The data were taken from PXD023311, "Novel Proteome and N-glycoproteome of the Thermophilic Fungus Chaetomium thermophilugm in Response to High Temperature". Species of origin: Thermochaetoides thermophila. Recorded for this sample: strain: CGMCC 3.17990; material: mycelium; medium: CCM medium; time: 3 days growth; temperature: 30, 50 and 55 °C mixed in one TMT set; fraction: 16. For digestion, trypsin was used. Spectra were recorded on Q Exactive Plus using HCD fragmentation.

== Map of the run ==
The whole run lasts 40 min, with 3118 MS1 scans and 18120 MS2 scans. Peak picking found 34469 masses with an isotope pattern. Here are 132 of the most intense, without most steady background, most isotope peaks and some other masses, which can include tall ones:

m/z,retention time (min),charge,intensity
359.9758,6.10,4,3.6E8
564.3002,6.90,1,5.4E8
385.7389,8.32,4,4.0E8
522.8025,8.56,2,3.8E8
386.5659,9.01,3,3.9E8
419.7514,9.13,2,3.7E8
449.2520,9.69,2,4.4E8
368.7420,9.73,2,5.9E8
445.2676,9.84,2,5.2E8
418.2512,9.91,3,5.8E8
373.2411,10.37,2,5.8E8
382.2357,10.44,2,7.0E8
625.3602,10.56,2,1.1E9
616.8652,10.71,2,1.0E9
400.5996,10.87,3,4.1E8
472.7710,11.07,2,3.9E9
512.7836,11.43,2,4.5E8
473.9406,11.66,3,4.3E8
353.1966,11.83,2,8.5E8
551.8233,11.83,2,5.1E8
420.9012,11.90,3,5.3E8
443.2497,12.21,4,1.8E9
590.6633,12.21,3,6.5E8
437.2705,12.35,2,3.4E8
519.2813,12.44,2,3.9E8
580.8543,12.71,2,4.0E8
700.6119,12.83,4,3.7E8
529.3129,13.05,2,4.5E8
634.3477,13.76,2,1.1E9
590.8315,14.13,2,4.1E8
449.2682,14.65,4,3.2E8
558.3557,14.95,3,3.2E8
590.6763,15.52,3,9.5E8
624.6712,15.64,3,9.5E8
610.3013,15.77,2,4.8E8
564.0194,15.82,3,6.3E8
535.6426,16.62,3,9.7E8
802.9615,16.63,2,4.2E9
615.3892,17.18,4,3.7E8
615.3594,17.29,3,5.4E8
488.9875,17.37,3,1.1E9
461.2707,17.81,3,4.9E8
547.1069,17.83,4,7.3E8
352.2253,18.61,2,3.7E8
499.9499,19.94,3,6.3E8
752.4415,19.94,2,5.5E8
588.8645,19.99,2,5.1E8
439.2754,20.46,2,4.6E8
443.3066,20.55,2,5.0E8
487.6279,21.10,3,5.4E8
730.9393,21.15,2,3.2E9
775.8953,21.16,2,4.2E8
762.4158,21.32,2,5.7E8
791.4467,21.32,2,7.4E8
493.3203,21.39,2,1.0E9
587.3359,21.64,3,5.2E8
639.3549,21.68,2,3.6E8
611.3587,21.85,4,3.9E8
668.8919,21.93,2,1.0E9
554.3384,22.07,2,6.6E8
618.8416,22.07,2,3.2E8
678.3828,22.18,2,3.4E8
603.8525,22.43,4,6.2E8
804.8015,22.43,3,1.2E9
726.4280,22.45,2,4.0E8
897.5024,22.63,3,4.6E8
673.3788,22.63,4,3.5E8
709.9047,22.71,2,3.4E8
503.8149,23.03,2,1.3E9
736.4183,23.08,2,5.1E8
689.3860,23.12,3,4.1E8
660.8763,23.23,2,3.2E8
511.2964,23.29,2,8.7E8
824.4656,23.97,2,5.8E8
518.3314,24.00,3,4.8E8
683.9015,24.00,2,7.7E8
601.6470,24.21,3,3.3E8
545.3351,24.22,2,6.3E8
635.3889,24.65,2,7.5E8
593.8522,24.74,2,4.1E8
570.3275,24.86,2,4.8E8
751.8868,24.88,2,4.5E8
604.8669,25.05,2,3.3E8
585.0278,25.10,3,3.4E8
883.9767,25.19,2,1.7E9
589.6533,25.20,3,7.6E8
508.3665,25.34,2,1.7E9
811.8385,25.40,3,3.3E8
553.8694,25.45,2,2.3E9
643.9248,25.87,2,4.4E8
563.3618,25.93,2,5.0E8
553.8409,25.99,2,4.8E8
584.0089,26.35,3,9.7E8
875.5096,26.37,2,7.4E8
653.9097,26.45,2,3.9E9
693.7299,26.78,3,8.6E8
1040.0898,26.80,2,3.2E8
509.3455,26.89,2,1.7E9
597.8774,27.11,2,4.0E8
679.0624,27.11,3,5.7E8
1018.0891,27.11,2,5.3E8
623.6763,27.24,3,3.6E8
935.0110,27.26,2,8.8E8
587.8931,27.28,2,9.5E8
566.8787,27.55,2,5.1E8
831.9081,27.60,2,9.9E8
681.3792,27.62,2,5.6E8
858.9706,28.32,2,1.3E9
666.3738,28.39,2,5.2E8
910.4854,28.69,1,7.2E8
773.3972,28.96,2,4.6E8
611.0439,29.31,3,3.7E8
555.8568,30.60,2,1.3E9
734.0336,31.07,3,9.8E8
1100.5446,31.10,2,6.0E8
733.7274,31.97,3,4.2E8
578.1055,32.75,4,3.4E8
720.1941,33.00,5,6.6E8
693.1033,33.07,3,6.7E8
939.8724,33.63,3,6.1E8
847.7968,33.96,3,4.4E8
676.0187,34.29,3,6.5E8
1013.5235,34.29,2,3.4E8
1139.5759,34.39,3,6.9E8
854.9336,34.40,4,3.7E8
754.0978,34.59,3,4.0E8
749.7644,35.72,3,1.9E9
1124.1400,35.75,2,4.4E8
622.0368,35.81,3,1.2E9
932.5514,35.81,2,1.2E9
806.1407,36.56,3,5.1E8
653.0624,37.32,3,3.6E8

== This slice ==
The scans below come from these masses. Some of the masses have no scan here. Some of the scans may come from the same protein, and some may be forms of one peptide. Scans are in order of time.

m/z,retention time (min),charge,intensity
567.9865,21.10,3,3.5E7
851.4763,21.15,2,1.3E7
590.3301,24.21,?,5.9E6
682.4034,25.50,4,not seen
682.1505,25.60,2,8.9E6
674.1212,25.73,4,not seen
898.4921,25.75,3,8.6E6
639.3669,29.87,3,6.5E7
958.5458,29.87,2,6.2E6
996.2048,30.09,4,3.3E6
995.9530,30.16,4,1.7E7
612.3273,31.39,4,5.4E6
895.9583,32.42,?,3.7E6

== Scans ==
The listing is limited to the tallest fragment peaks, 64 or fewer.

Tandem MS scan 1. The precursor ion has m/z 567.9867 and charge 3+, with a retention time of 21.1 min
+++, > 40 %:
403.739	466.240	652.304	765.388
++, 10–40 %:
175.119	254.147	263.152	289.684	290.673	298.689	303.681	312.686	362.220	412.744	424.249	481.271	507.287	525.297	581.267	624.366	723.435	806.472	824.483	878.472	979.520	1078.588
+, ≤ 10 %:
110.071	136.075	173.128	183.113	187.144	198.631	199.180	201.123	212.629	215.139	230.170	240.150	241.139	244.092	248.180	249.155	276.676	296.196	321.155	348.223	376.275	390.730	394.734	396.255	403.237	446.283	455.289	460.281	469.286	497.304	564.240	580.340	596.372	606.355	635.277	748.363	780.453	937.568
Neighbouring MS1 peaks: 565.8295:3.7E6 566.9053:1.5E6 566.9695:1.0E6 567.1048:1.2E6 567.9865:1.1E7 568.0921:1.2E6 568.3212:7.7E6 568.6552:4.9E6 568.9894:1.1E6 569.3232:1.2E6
Fragment matches:
| m/z | ion |
|---|---|
| 175.119 | y1 +R |
| 466.240 | y4 +GAY |
| 581.267 | y5 +D |
| 652.304 | y6 +A |
| 765.388 | y7 +L |
| 878.472 | y8 +I |
| 979.520 | y9 +T |
| 1078.588 | y10 +V |
| 424.249 | b2 +(tmt)-GH |
| 212.629 | b2^2 |
| 525.297 | b3 +T |
| 263.152 | b3^2 |
| 624.366 | b4 +V |
| 312.686 | b4^2 |
| 723.435 | b5 +V |
| 362.220 | b5^2 |
| 824.483 | b6 +T |
| 412.744 | b6^2 |
| 937.568 | b7 +I |
| 469.286 | b7^2 |
| 321.155 | y2-17 |
| 564.240 | y5-17 |
| 635.277 | y6-17 |
| 748.363 | y7-17 |
| 507.287 | b3-18 |
| 254.147 | b3-18^2 |
| 606.355 | b4-18 |
| 303.681 | b4-18^2 |
| 806.472 | b6-18 |
| 403.739 | b6-18^2 |
| 460.281 | b7-18^2 |
| 396.255 | a2 |
| 497.304 | a3 |
| 596.372 | a4 |
| 173.128 | int(TV-28) |
| 183.113 | int(TV-18) |
| 187.144 | int(TI-28) |
| 201.123 | int(TV) |
| 215.139 | int(TI) |
| 244.092 | int(ADG) |
| 110.071 | imm(H) |
| 136.075 | imm(Y) |
| 230.170 | cleaved tag |
Interpretation: (tmt)-GHTVVTILADGAYR - 0.99
Protein: Cysteine synthase 1 (CTHT_0069910, G0SHG2, Chaetomium thermophilum)

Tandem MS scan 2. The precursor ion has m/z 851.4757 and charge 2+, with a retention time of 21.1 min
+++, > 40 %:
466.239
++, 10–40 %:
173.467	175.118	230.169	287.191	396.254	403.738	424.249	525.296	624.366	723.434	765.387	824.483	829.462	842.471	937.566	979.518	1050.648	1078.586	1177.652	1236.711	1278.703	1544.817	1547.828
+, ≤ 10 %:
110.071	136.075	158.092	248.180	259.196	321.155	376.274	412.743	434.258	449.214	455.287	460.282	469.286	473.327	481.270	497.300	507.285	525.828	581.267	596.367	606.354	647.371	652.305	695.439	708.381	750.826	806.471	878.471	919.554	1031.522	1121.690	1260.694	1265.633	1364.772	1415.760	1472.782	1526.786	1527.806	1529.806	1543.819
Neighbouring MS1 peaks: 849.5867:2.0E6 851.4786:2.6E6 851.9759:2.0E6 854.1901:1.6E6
Same neutral mass as scan 1, at another charge and at about the same time. Recurring here: that scan's y1, y4, y5, y6, y7, y8, y9 and y10.
Fragment matches:
| m/z | ion |
|---|---|
| 175.118 | y1 +R |
| 466.239 | y4 +GAY |
| 581.267 | y5 +D |
| 652.305 | y6 +A |
| 765.387 | y7 +L |
| 878.471 | y8 +I |
| 979.518 | y9 +T |
| 1078.586 | y10 +V |
| 1177.652 | y11 +V |
| 1278.703 | y12 +T |
| 1415.760 | y13 +H |
| 708.381 | y13^2 |
| 287.191 | b1 +(tmt)-G |
| 424.249 | b2 +H |
| 525.296 | b3 +T |
| 624.366 | b4 +V |
| 723.434 | b5 +V |
| 824.483 | b6 +T |
| 937.566 | b7 +I |
| 469.286 | b7^2 |
| 1050.648 | b8 +L |
| 525.828 | b8^2 |
| 1121.690 | b9 +A |
| 1236.711 | b10 +D |
| 647.371 | b11^2 +G |
| 1364.772 | b12 +A |
| 158.092 | y1-17 |
| 321.155 | y2-17 |
| 449.214 | y4-17 |
| 1260.694 | y12-18 |
| 507.285 | b3-18 |
| 606.354 | b4-18 |
| 806.471 | b6-18 |
| 919.554 | b7-18 |
| 460.282 | b7-18^2 |
| 259.196 | a1 |
| 396.254 | a2 |
| 497.300 | a3 |
| 596.367 | a4 |
| 695.439 | a5 |
| 842.471 | parent-18^2 |
| 110.071 | imm(H) |
| 136.075 | imm(Y) |
| 230.169 | cleaved tag |
Interpretation: (tmt)-GHTVVTILADGAYR - 0.99
Protein: Cysteine synthase 1 (CTHT_0069910, G0SHG2, Chaetomium thermophilum)

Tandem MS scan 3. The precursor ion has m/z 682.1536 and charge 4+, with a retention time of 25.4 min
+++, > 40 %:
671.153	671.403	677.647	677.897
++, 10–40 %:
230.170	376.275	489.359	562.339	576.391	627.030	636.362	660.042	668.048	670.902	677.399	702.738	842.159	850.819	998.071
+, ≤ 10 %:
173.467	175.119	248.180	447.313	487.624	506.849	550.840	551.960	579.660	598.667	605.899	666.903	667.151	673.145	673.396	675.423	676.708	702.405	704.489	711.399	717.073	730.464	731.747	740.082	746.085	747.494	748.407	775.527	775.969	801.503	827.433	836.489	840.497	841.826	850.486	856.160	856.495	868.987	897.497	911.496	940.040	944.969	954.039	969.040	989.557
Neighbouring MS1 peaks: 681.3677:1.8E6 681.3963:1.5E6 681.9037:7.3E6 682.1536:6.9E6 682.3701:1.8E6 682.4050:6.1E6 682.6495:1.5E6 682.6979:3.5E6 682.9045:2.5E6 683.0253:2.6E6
Fragment matches:
| m/z | ion |
|---|---|
| 376.275 | y1 +K(tmt) |
| 447.313 | y2 +A |
| 562.339 | y3 +D |
| 675.423 | y4 +L |
| 506.849 | b5^2 |
| 605.899 | b7^2 +PT |
| 775.969 | b10^2 +PQD |
| 840.497 | b11^2 +E |
| 969.040 | b13^2 +QE |
| 677.399 | parent-18^4 |
| 677.647 | parent-17^4 |
| 230.170 | cleaved tag |
| 677.897 | parent-17^4 13C |
Interpretation: (tmt)-AQLLK(tmt)PTPQDEQELLDAK(tmt) selected as M+1 - 0.85
Protein: Ribosomal protein/NADH dehydrogenase domain-containing protein (CTHT_0008640, G0S040, Chaetomium thermophilum)

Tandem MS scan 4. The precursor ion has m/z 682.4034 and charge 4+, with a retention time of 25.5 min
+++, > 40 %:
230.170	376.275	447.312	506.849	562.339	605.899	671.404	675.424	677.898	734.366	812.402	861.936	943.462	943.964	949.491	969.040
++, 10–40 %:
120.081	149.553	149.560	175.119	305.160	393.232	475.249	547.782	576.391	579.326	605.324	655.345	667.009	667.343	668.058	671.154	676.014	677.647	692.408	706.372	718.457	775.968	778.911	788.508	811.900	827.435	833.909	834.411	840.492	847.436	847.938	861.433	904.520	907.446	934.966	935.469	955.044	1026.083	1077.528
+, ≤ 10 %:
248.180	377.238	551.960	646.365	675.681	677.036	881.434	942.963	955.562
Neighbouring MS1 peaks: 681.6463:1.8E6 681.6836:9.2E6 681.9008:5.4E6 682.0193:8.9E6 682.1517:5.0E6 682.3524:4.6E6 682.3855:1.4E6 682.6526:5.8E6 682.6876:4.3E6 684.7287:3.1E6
Fragment matches:
| m/z | ion |
|---|---|
| 376.275 | y1 +K(tmt) |
| 447.312 | y2 +A |
| 562.339 | y3 +D |
| 675.424 | y4 +L |
| 788.508 | y5 +L |
| 506.849 | b5^2 |
| 605.899 | b7^2 +PT |
| 718.457 | b9^2 +PQ |
| 775.968 | b10^2 +D |
| 840.492 | b11^2 +E |
| 904.520 | b12^2 +Q |
| 969.040 | b13^2 +E |
| 847.938 | y13-18^2 |
| 677.647 | parent-17^4 |
| 230.170 | cleaved tag |
| 677.898 | parent-17^4 13C |
Interpretation: (tmt)-AQLLK(tmt)PTPQDEQELLDAK(tmt) selected as M+2 - 0.90
Protein: Ribosomal protein/NADH dehydrogenase domain-containing protein (CTHT_0008640, G0S040, Chaetomium thermophilum)

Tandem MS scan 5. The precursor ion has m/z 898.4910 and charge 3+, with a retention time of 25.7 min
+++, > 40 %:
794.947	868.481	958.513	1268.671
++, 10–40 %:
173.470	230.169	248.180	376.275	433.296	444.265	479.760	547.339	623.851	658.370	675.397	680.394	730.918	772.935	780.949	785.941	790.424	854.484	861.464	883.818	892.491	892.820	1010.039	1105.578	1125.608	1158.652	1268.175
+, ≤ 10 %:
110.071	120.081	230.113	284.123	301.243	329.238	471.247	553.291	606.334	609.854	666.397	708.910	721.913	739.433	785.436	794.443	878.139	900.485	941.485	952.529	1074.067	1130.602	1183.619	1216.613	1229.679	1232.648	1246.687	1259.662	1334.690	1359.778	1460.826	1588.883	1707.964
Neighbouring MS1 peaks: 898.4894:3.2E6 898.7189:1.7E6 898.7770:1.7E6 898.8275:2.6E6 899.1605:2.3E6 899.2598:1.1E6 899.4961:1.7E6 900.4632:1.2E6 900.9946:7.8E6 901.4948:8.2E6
Fragment matches:
| m/z | ion |
|---|---|
| 376.275 | y1 +K(tmt) |
| 433.296 | y2 +G |
| 547.339 | y3 +N |
| 675.397 | y4 +Q |
| 790.424 | y5 +D |
| 861.464 | y6 +A |
| 958.513 | y7 +P |
| 479.760 | y7^2 |
| 1105.578 | y8 +F |
| 553.291 | y8^2 |
| 1334.690 | y10 +TQ |
| 1125.608 | y18^2 |
| 329.238 | b1 +(tmt)-V |
| 444.265 | b2 +D |
| 1246.687 | b9 |
| 623.851 | b9^2 |
| 1359.778 | b10 +I |
| 680.394 | b10^2 |
| 1460.826 | b11 +T |
| 730.918 | b11^2 |
| 1588.883 | b12 +Q |
| 794.947 | b12^2 |
| 868.481 | b13^2 +F |
| 952.529 | b15^2 +PA |
| 1010.039 | b16^2 +D |
| 1074.067 | b17^2 +Q |
| 658.370 | y4-17 |
| 941.485 | y7-17 |
| 471.247 | y7-17^2 |
| 1216.613 | y9-17 |
| 785.436 | b5-17 |
| 1130.602 | b8-17 |
| 1229.679 | b9-17 |
| 721.913 | b11-18^2 |
| 785.941 | b12-18^2 |
| 301.243 | a1 |
| 892.491 | parent-18^3 |
| 892.820 | parent-17^3 |
| 230.113 | int(TQ) |
| 284.123 | int(PAD) |
| 120.081 | imm(F) |
| 230.169 | cleaved tag |
Interpretation: (tmt)-VDTTRPFTVITQFPADQNGK(tmt) - 0.99
Protein: Glucanase (CTHT_0045780, G0S9G3, Chaetomium thermophilum)

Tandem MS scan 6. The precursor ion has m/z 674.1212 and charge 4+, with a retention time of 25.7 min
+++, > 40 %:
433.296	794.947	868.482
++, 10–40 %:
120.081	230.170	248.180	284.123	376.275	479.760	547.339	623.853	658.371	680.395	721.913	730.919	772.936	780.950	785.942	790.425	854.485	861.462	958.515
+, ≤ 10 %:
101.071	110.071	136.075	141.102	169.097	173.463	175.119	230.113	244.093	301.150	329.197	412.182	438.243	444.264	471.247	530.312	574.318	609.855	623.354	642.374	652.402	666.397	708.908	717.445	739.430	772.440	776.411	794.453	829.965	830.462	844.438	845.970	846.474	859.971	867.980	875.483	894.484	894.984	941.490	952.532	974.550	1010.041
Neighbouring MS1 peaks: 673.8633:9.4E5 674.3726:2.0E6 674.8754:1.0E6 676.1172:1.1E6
The same neutral mass as scan 5, in a different charge state and at about the same time. Recurring here: scan 5's b16^2, y1, y2, y3, y5, y6, y7 and y7^2.
Fragment matches:
| m/z | ion |
|---|---|
| 376.275 | y1 +K(tmt) |
| 433.296 | y2 +G |
| 547.339 | y3 +N |
| 790.425 | y5 +DQ |
| 861.462 | y6 +A |
| 958.515 | y7 +P |
| 479.760 | y7^2 |
| 444.264 | b2 +(tmt)-VD |
| 574.318 | b8^2 |
| 623.853 | b9^2 +V |
| 680.395 | b10^2 +I |
| 730.919 | b11^2 +T |
| 794.947 | b12^2 +Q |
| 868.482 | b13^2 +F |
| 952.532 | b15^2 +PA |
| 1010.041 | b16^2 +D |
| 530.312 | y3-17 |
| 658.371 | y4-17 |
| 844.438 | y6-17 |
| 941.490 | y7-17 |
| 471.247 | y7-17^2 |
| 721.913 | b11-18^2 |
| 785.942 | b12-18^2 |
| 859.971 | b13-17^2 |
| 141.102 | int(PA-28) |
| 169.097 | int(PA) |
| 230.113 | int(TQ) |
| 244.093 | int(DQ) |
| 284.123 | int(PAD) |
| 412.182 | int(PADQ) |
| 101.071 | imm(Q) |
| 120.081 | imm(F) |
| 230.170 | cleaved tag |
Interpretation: (tmt)-VDTTRPFTVITQFPADQNGK(tmt) - 0.99
Protein: Glucanase (CTHT_0045780, G0S9G3, Chaetomium thermophilum)

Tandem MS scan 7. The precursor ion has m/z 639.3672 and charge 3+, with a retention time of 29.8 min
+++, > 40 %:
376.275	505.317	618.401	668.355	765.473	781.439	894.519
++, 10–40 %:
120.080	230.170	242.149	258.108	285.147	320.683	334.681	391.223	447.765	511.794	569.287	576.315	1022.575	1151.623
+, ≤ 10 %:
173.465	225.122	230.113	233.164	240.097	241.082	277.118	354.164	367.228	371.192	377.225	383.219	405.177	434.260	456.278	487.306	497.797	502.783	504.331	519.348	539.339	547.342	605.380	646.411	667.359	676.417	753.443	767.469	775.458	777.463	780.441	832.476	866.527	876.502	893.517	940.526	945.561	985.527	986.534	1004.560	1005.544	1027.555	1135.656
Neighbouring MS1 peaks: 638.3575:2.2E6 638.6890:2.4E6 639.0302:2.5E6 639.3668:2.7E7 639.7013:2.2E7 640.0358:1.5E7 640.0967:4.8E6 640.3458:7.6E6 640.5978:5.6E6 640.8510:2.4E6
Fragment matches:
| m/z | ion |
|---|---|
| 376.275 | y1 +K(tmt) |
| 505.317 | y2 +E |
| 618.401 | y3 +L |
| 765.473 | y4 +F |
| 1135.656 | y7 +LQE |
| 367.228 | b1 +(tmt)-H |
| 569.287 | b3 +SD |
| 285.147 | b3^2 |
| 668.355 | b4 +V |
| 334.681 | b4^2 |
| 781.439 | b5 +I |
| 391.223 | b5^2 |
| 894.519 | b6 +L |
| 447.765 | b6^2 |
| 1022.575 | b7 +Q |
| 511.794 | b7^2 |
| 1151.623 | b8 +E |
| 576.315 | b8^2 |
| 487.306 | y2-18 |
| 502.783 | b7-18^2 |
| 753.443 | a5 |
| 866.527 | a6 |
| 230.113 | int(QE-28) |
| 240.097 | int(QE-18) |
| 242.149 | int(LQ) |
| 258.108 | int(QE) |
| 277.118 | int(EF) |
| 371.192 | int(LQE) |
| 405.177 | int(QEF) |
| 120.080 | imm(F) |
| 230.170 | cleaved tag |
Interpretation: (tmt)-HSDVILQEFLEK(tmt) - 0.99
Protein: Ribosomal protein/NADH dehydrogenase domain-containing protein (CTHT_0008640, G0S040, Chaetomium thermophilum)
Further peaks fit a co-eluting peptide: (tmt)-FGIVEGLM(ox)TTVHSYTATQK(tmt) [z=4] - b2 434.260, y2 504.331, b3 547.342, y3 605.380, b4 646.411, y4 676.417, b5 775.458, y5 777.463, b6 832.476, y6 940.526, b7 945.561, y7 1027.555

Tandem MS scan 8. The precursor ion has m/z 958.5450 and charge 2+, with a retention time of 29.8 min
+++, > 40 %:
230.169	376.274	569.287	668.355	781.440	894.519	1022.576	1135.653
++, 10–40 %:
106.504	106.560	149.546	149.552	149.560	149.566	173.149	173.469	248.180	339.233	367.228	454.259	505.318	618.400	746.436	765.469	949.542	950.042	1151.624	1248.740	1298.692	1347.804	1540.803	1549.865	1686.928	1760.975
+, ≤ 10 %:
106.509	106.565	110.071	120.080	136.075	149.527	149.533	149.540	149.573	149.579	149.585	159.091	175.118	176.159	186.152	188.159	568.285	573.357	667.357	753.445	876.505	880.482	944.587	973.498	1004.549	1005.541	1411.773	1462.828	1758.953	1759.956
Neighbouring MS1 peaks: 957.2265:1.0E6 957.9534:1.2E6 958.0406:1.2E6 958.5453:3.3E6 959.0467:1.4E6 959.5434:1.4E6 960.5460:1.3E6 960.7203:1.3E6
Same neutral mass as scan 7, in a different charge state and at about the same time. Recurring here: that scan's b6, b7, b8, y1, y2, y3, y4 and y7.
Fragment matches:
| m/z | ion |
|---|---|
| 376.274 | y1 +K(tmt) |
| 505.318 | y2 +E |
| 618.400 | y3 +L |
| 765.469 | y4 +F |
| 1135.653 | y7 +LQE |
| 1248.740 | y8 +I |
| 1347.804 | y9 +V |
| 1462.828 | y10 +D |
| 1549.865 | y11 +S |
| 367.228 | b1 +(tmt)-H |
| 454.259 | b2 +S |
| 569.287 | b3 +D |
| 668.355 | b4 +V |
| 781.440 | b5 +I |
| 894.519 | b6 +L |
| 1022.576 | b7 +Q |
| 1151.624 | b8 +E |
| 1298.692 | b9 +F |
| 1411.773 | b10 +L |
| 1540.803 | b11 +E |
| 1004.549 | y6-18 |
| 876.505 | b6-18 |
| 339.233 | a1 |
| 753.445 | a5 |
| 949.542 | parent-18^2 |
| 110.071 | imm(H) |
| 120.080 | imm(F) |
| 230.169 | cleaved tag |
| 950.042 | parent-18^2 13C |
Interpretation: (tmt)-HSDVILQEFLEK(tmt) - 0.99
Protein: Ribosomal protein/NADH dehydrogenase domain-containing protein (CTHT_0008640, G0S040, Chaetomium thermophilum)

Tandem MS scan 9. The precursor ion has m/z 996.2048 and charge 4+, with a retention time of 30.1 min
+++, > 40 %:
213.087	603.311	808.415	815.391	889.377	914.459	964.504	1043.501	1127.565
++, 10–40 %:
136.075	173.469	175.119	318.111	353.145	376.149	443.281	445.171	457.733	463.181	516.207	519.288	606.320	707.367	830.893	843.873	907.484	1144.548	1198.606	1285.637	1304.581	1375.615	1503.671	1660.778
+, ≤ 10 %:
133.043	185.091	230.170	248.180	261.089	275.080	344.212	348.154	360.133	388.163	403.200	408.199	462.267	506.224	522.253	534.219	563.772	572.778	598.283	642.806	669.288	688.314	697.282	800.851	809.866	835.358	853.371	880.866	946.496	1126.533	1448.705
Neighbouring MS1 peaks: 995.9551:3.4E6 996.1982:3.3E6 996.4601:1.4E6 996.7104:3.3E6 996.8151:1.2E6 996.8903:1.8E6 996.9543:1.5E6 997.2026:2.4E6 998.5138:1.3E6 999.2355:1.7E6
Fragment matches:
| m/z | ion |
|---|---|
| 175.119 | y1 +R |
| 462.267 | y4 +SSL |
| 519.288 | y5 +G |
| 606.320 | y6 +S |
| 707.367 | y7 +T |
| 808.415 | y8 +T |
| 907.484 | y9 +V |
| 964.504 | y10 +G |
| 1127.565 | y11 +Y |
| 1198.606 | y12 +A |
| 1285.637 | y13 +S |
| 1448.705 | y14 +Y |
| 1660.778 | y16 +PD |
| 830.893 | y16^2 |
| 344.212 | b1 +(tmt)-N |
| 443.281 | b2 +V |
| 603.311 | b3 +C(cam) |
| 815.391 | b5 +PD |
| 914.459 | b6 +V |
| 1043.501 | b7 +E |
| 1144.548 | b8 +T |
| 1304.581 | b9 +C(cam) |
| 1375.615 | b10 +A |
| 1503.671 | b11 +Q |
| 946.496 | y10-18 |
| 1126.533 | b8-18 |
| 185.091 | int(PD-28) |
| 213.087 | int(PD) |
| 261.089 | int(ME) |
| 275.080 | int(NC(cam)) |
| 318.111 | int(MEG) |
| 360.133 | int(C(cam)AQ) |
| 376.149 | int(PDY) |
| 388.163 | int(NC(cam)I) |
| 463.181 | int(PDYS) |
| 534.219 | int(PDYSA) |
| 697.282 | int(PDYSAY) |
| 133.043 | imm(C(cam)) |
| 136.075 | imm(Y) |
| 230.170 | cleaved tag |
Interpretation: (tmt)-NVC(cam)PDVETC(cam)AQNC(cam)IMEGIPDYSAYGVTTSGSSLR selected as M+1 - 0.99
Protein: Glucanase (CTHT_0045780, G0S9G3, Chaetomium thermophilum)

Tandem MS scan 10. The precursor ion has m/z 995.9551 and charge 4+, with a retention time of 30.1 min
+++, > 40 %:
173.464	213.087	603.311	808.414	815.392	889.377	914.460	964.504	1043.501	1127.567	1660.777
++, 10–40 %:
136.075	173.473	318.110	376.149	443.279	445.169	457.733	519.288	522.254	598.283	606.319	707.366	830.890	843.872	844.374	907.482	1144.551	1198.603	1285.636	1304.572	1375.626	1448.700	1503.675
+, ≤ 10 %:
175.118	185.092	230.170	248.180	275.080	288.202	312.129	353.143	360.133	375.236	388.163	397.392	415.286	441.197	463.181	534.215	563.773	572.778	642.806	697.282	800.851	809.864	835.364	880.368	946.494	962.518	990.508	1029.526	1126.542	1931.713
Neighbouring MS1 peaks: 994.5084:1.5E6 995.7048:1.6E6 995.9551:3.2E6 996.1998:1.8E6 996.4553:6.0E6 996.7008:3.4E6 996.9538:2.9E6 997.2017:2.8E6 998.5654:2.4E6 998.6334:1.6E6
Fragment matches:
| m/z | ion |
|---|---|
| 175.118 | y1 +R |
| 288.202 | y2 +L |
| 375.236 | y3 +S |
| 519.288 | y5 +GS |
| 606.319 | y6 +S |
| 707.366 | y7 +T |
| 808.414 | y8 +T |
| 907.482 | y9 +V |
| 964.504 | y10 +G |
| 1127.567 | y11 +Y |
| 1198.603 | y12 +A |
| 1285.636 | y13 +S |
| 1448.700 | y14 +Y |
| 1660.777 | y16 +PD |
| 830.890 | y16^2 |
| 443.279 | b2 +(tmt)-NV |
| 603.311 | b3 +C(cam) |
| 815.392 | b5 +PD |
| 914.460 | b6 +V |
| 1043.501 | b7 +E |
| 1144.551 | b8 +T |
| 1304.572 | b9 +C(cam) |
| 1375.626 | b10 +A |
| 1503.675 | b11 +Q |
| 946.494 | y10-18 |
| 1126.542 | b8-18 |
| 415.286 | a2 |
| 185.092 | int(PD-28) |
| 213.087 | int(PD) |
| 275.080 | int(NC(cam)) |
| 318.110 | int(MEG) |
| 360.133 | int(C(cam)AQ) |
| 376.149 | int(PDY) |
| 388.163 | int(NC(cam)I) |
| 441.197 | int(PDVE) |
| 463.181 | int(PDYS) |
| 534.215 | int(PDYSA) |
| 697.282 | int(PDYSAY) |
| 136.075 | imm(Y) |
| 230.170 | cleaved tag |
Interpretation: (tmt)-NVC(cam)PDVETC(cam)AQNC(cam)IMEGIPDYSAYGVTTSGSSLR - 0.99
Protein: Glucanase (CTHT_0045780, G0S9G3, Chaetomium thermophilum)

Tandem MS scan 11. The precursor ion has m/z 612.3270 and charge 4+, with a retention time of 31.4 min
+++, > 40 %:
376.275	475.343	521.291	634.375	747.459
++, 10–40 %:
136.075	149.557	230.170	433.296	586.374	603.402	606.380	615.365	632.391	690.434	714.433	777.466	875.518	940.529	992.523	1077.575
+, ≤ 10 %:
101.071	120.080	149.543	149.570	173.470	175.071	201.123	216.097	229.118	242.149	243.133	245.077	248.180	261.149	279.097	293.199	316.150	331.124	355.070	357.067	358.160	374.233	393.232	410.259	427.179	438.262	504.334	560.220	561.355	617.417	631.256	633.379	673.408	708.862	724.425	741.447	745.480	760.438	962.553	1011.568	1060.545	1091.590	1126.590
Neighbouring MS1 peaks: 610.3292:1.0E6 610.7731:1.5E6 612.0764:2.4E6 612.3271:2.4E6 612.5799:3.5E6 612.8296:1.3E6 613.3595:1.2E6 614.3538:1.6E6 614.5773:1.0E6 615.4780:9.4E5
Fragment matches: nothing assigned
Interpretation: no reliable match
Part of the spectrum fits: (tmt)-ISNAVYDVIAQGK(tmt) [z=3] - y1 376.275, y2 433.296, y3 561.355, b4 615.365, y4 632.391, b5 714.433, y5 745.480, b7 992.523, b8 1091.590

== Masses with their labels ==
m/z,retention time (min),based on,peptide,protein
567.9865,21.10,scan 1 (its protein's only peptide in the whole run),(tmt)-GHTVVTILADGAYR,Cysteine synthase 1 (G0SHG2) (rests on one peptide)
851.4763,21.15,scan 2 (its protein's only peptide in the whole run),(tmt)-GHTVVTILADGAYR,Cysteine synthase 1 (G0SHG2) (rests on one peptide)
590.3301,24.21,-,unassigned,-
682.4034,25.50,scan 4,(tmt)-AQLLK(tmt)PTPQDEQELLDAK(tmt) selected as M+2,Ribosomal protein/NADH dehydrogenase domain-containing protein (G0S040)
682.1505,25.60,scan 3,(tmt)-AQLLK(tmt)PTPQDEQELLDAK(tmt) selected as M+1,Ribosomal protein/NADH dehydrogenase domain-containing protein (G0S040)
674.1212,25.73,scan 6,(tmt)-VDTTRPFTVITQFPADQNGK(tmt),Glucanase (G0S9G3)
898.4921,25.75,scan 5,(tmt)-VDTTRPFTVITQFPADQNGK(tmt),Glucanase (G0S9G3)
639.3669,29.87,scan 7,(tmt)-HSDVILQEFLEK(tmt),Ribosomal protein/NADH dehydrogenase domain-containing protein (G0S040)
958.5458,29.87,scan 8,(tmt)-HSDVILQEFLEK(tmt),Ribosomal protein/NADH dehydrogenase domain-containing protein (G0S040)
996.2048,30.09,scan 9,(tmt)-NVC(cam)PDVETC(cam)AQNC(cam)IMEGIPDYSAYGVTTSGSSLR selected as M+1,Glucanase (G0S9G3)
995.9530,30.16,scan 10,(tmt)-NVC(cam)PDVETC(cam)AQNC(cam)IMEGIPDYSAYGVTTSGSSLR,Glucanase (G0S9G3)
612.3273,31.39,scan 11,unassigned,-
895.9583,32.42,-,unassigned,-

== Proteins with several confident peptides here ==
- Scans 3, 4, 7 and 8: 2 peptides of Ribosomal protein/NADH dehydrogenase domain-containing protein (CTHT_0008640, G0S040, Chaetomium thermophilum). These scans cover residues 128-139 and 142-159 of its 202 residues.
- Scans 5, 6, 9 and 10: 2 peptides of Glucanase (CTHT_0045780, G0S9G3, Chaetomium thermophilum). These scans cover residues 76-109 and 274-293 of its 425 residues.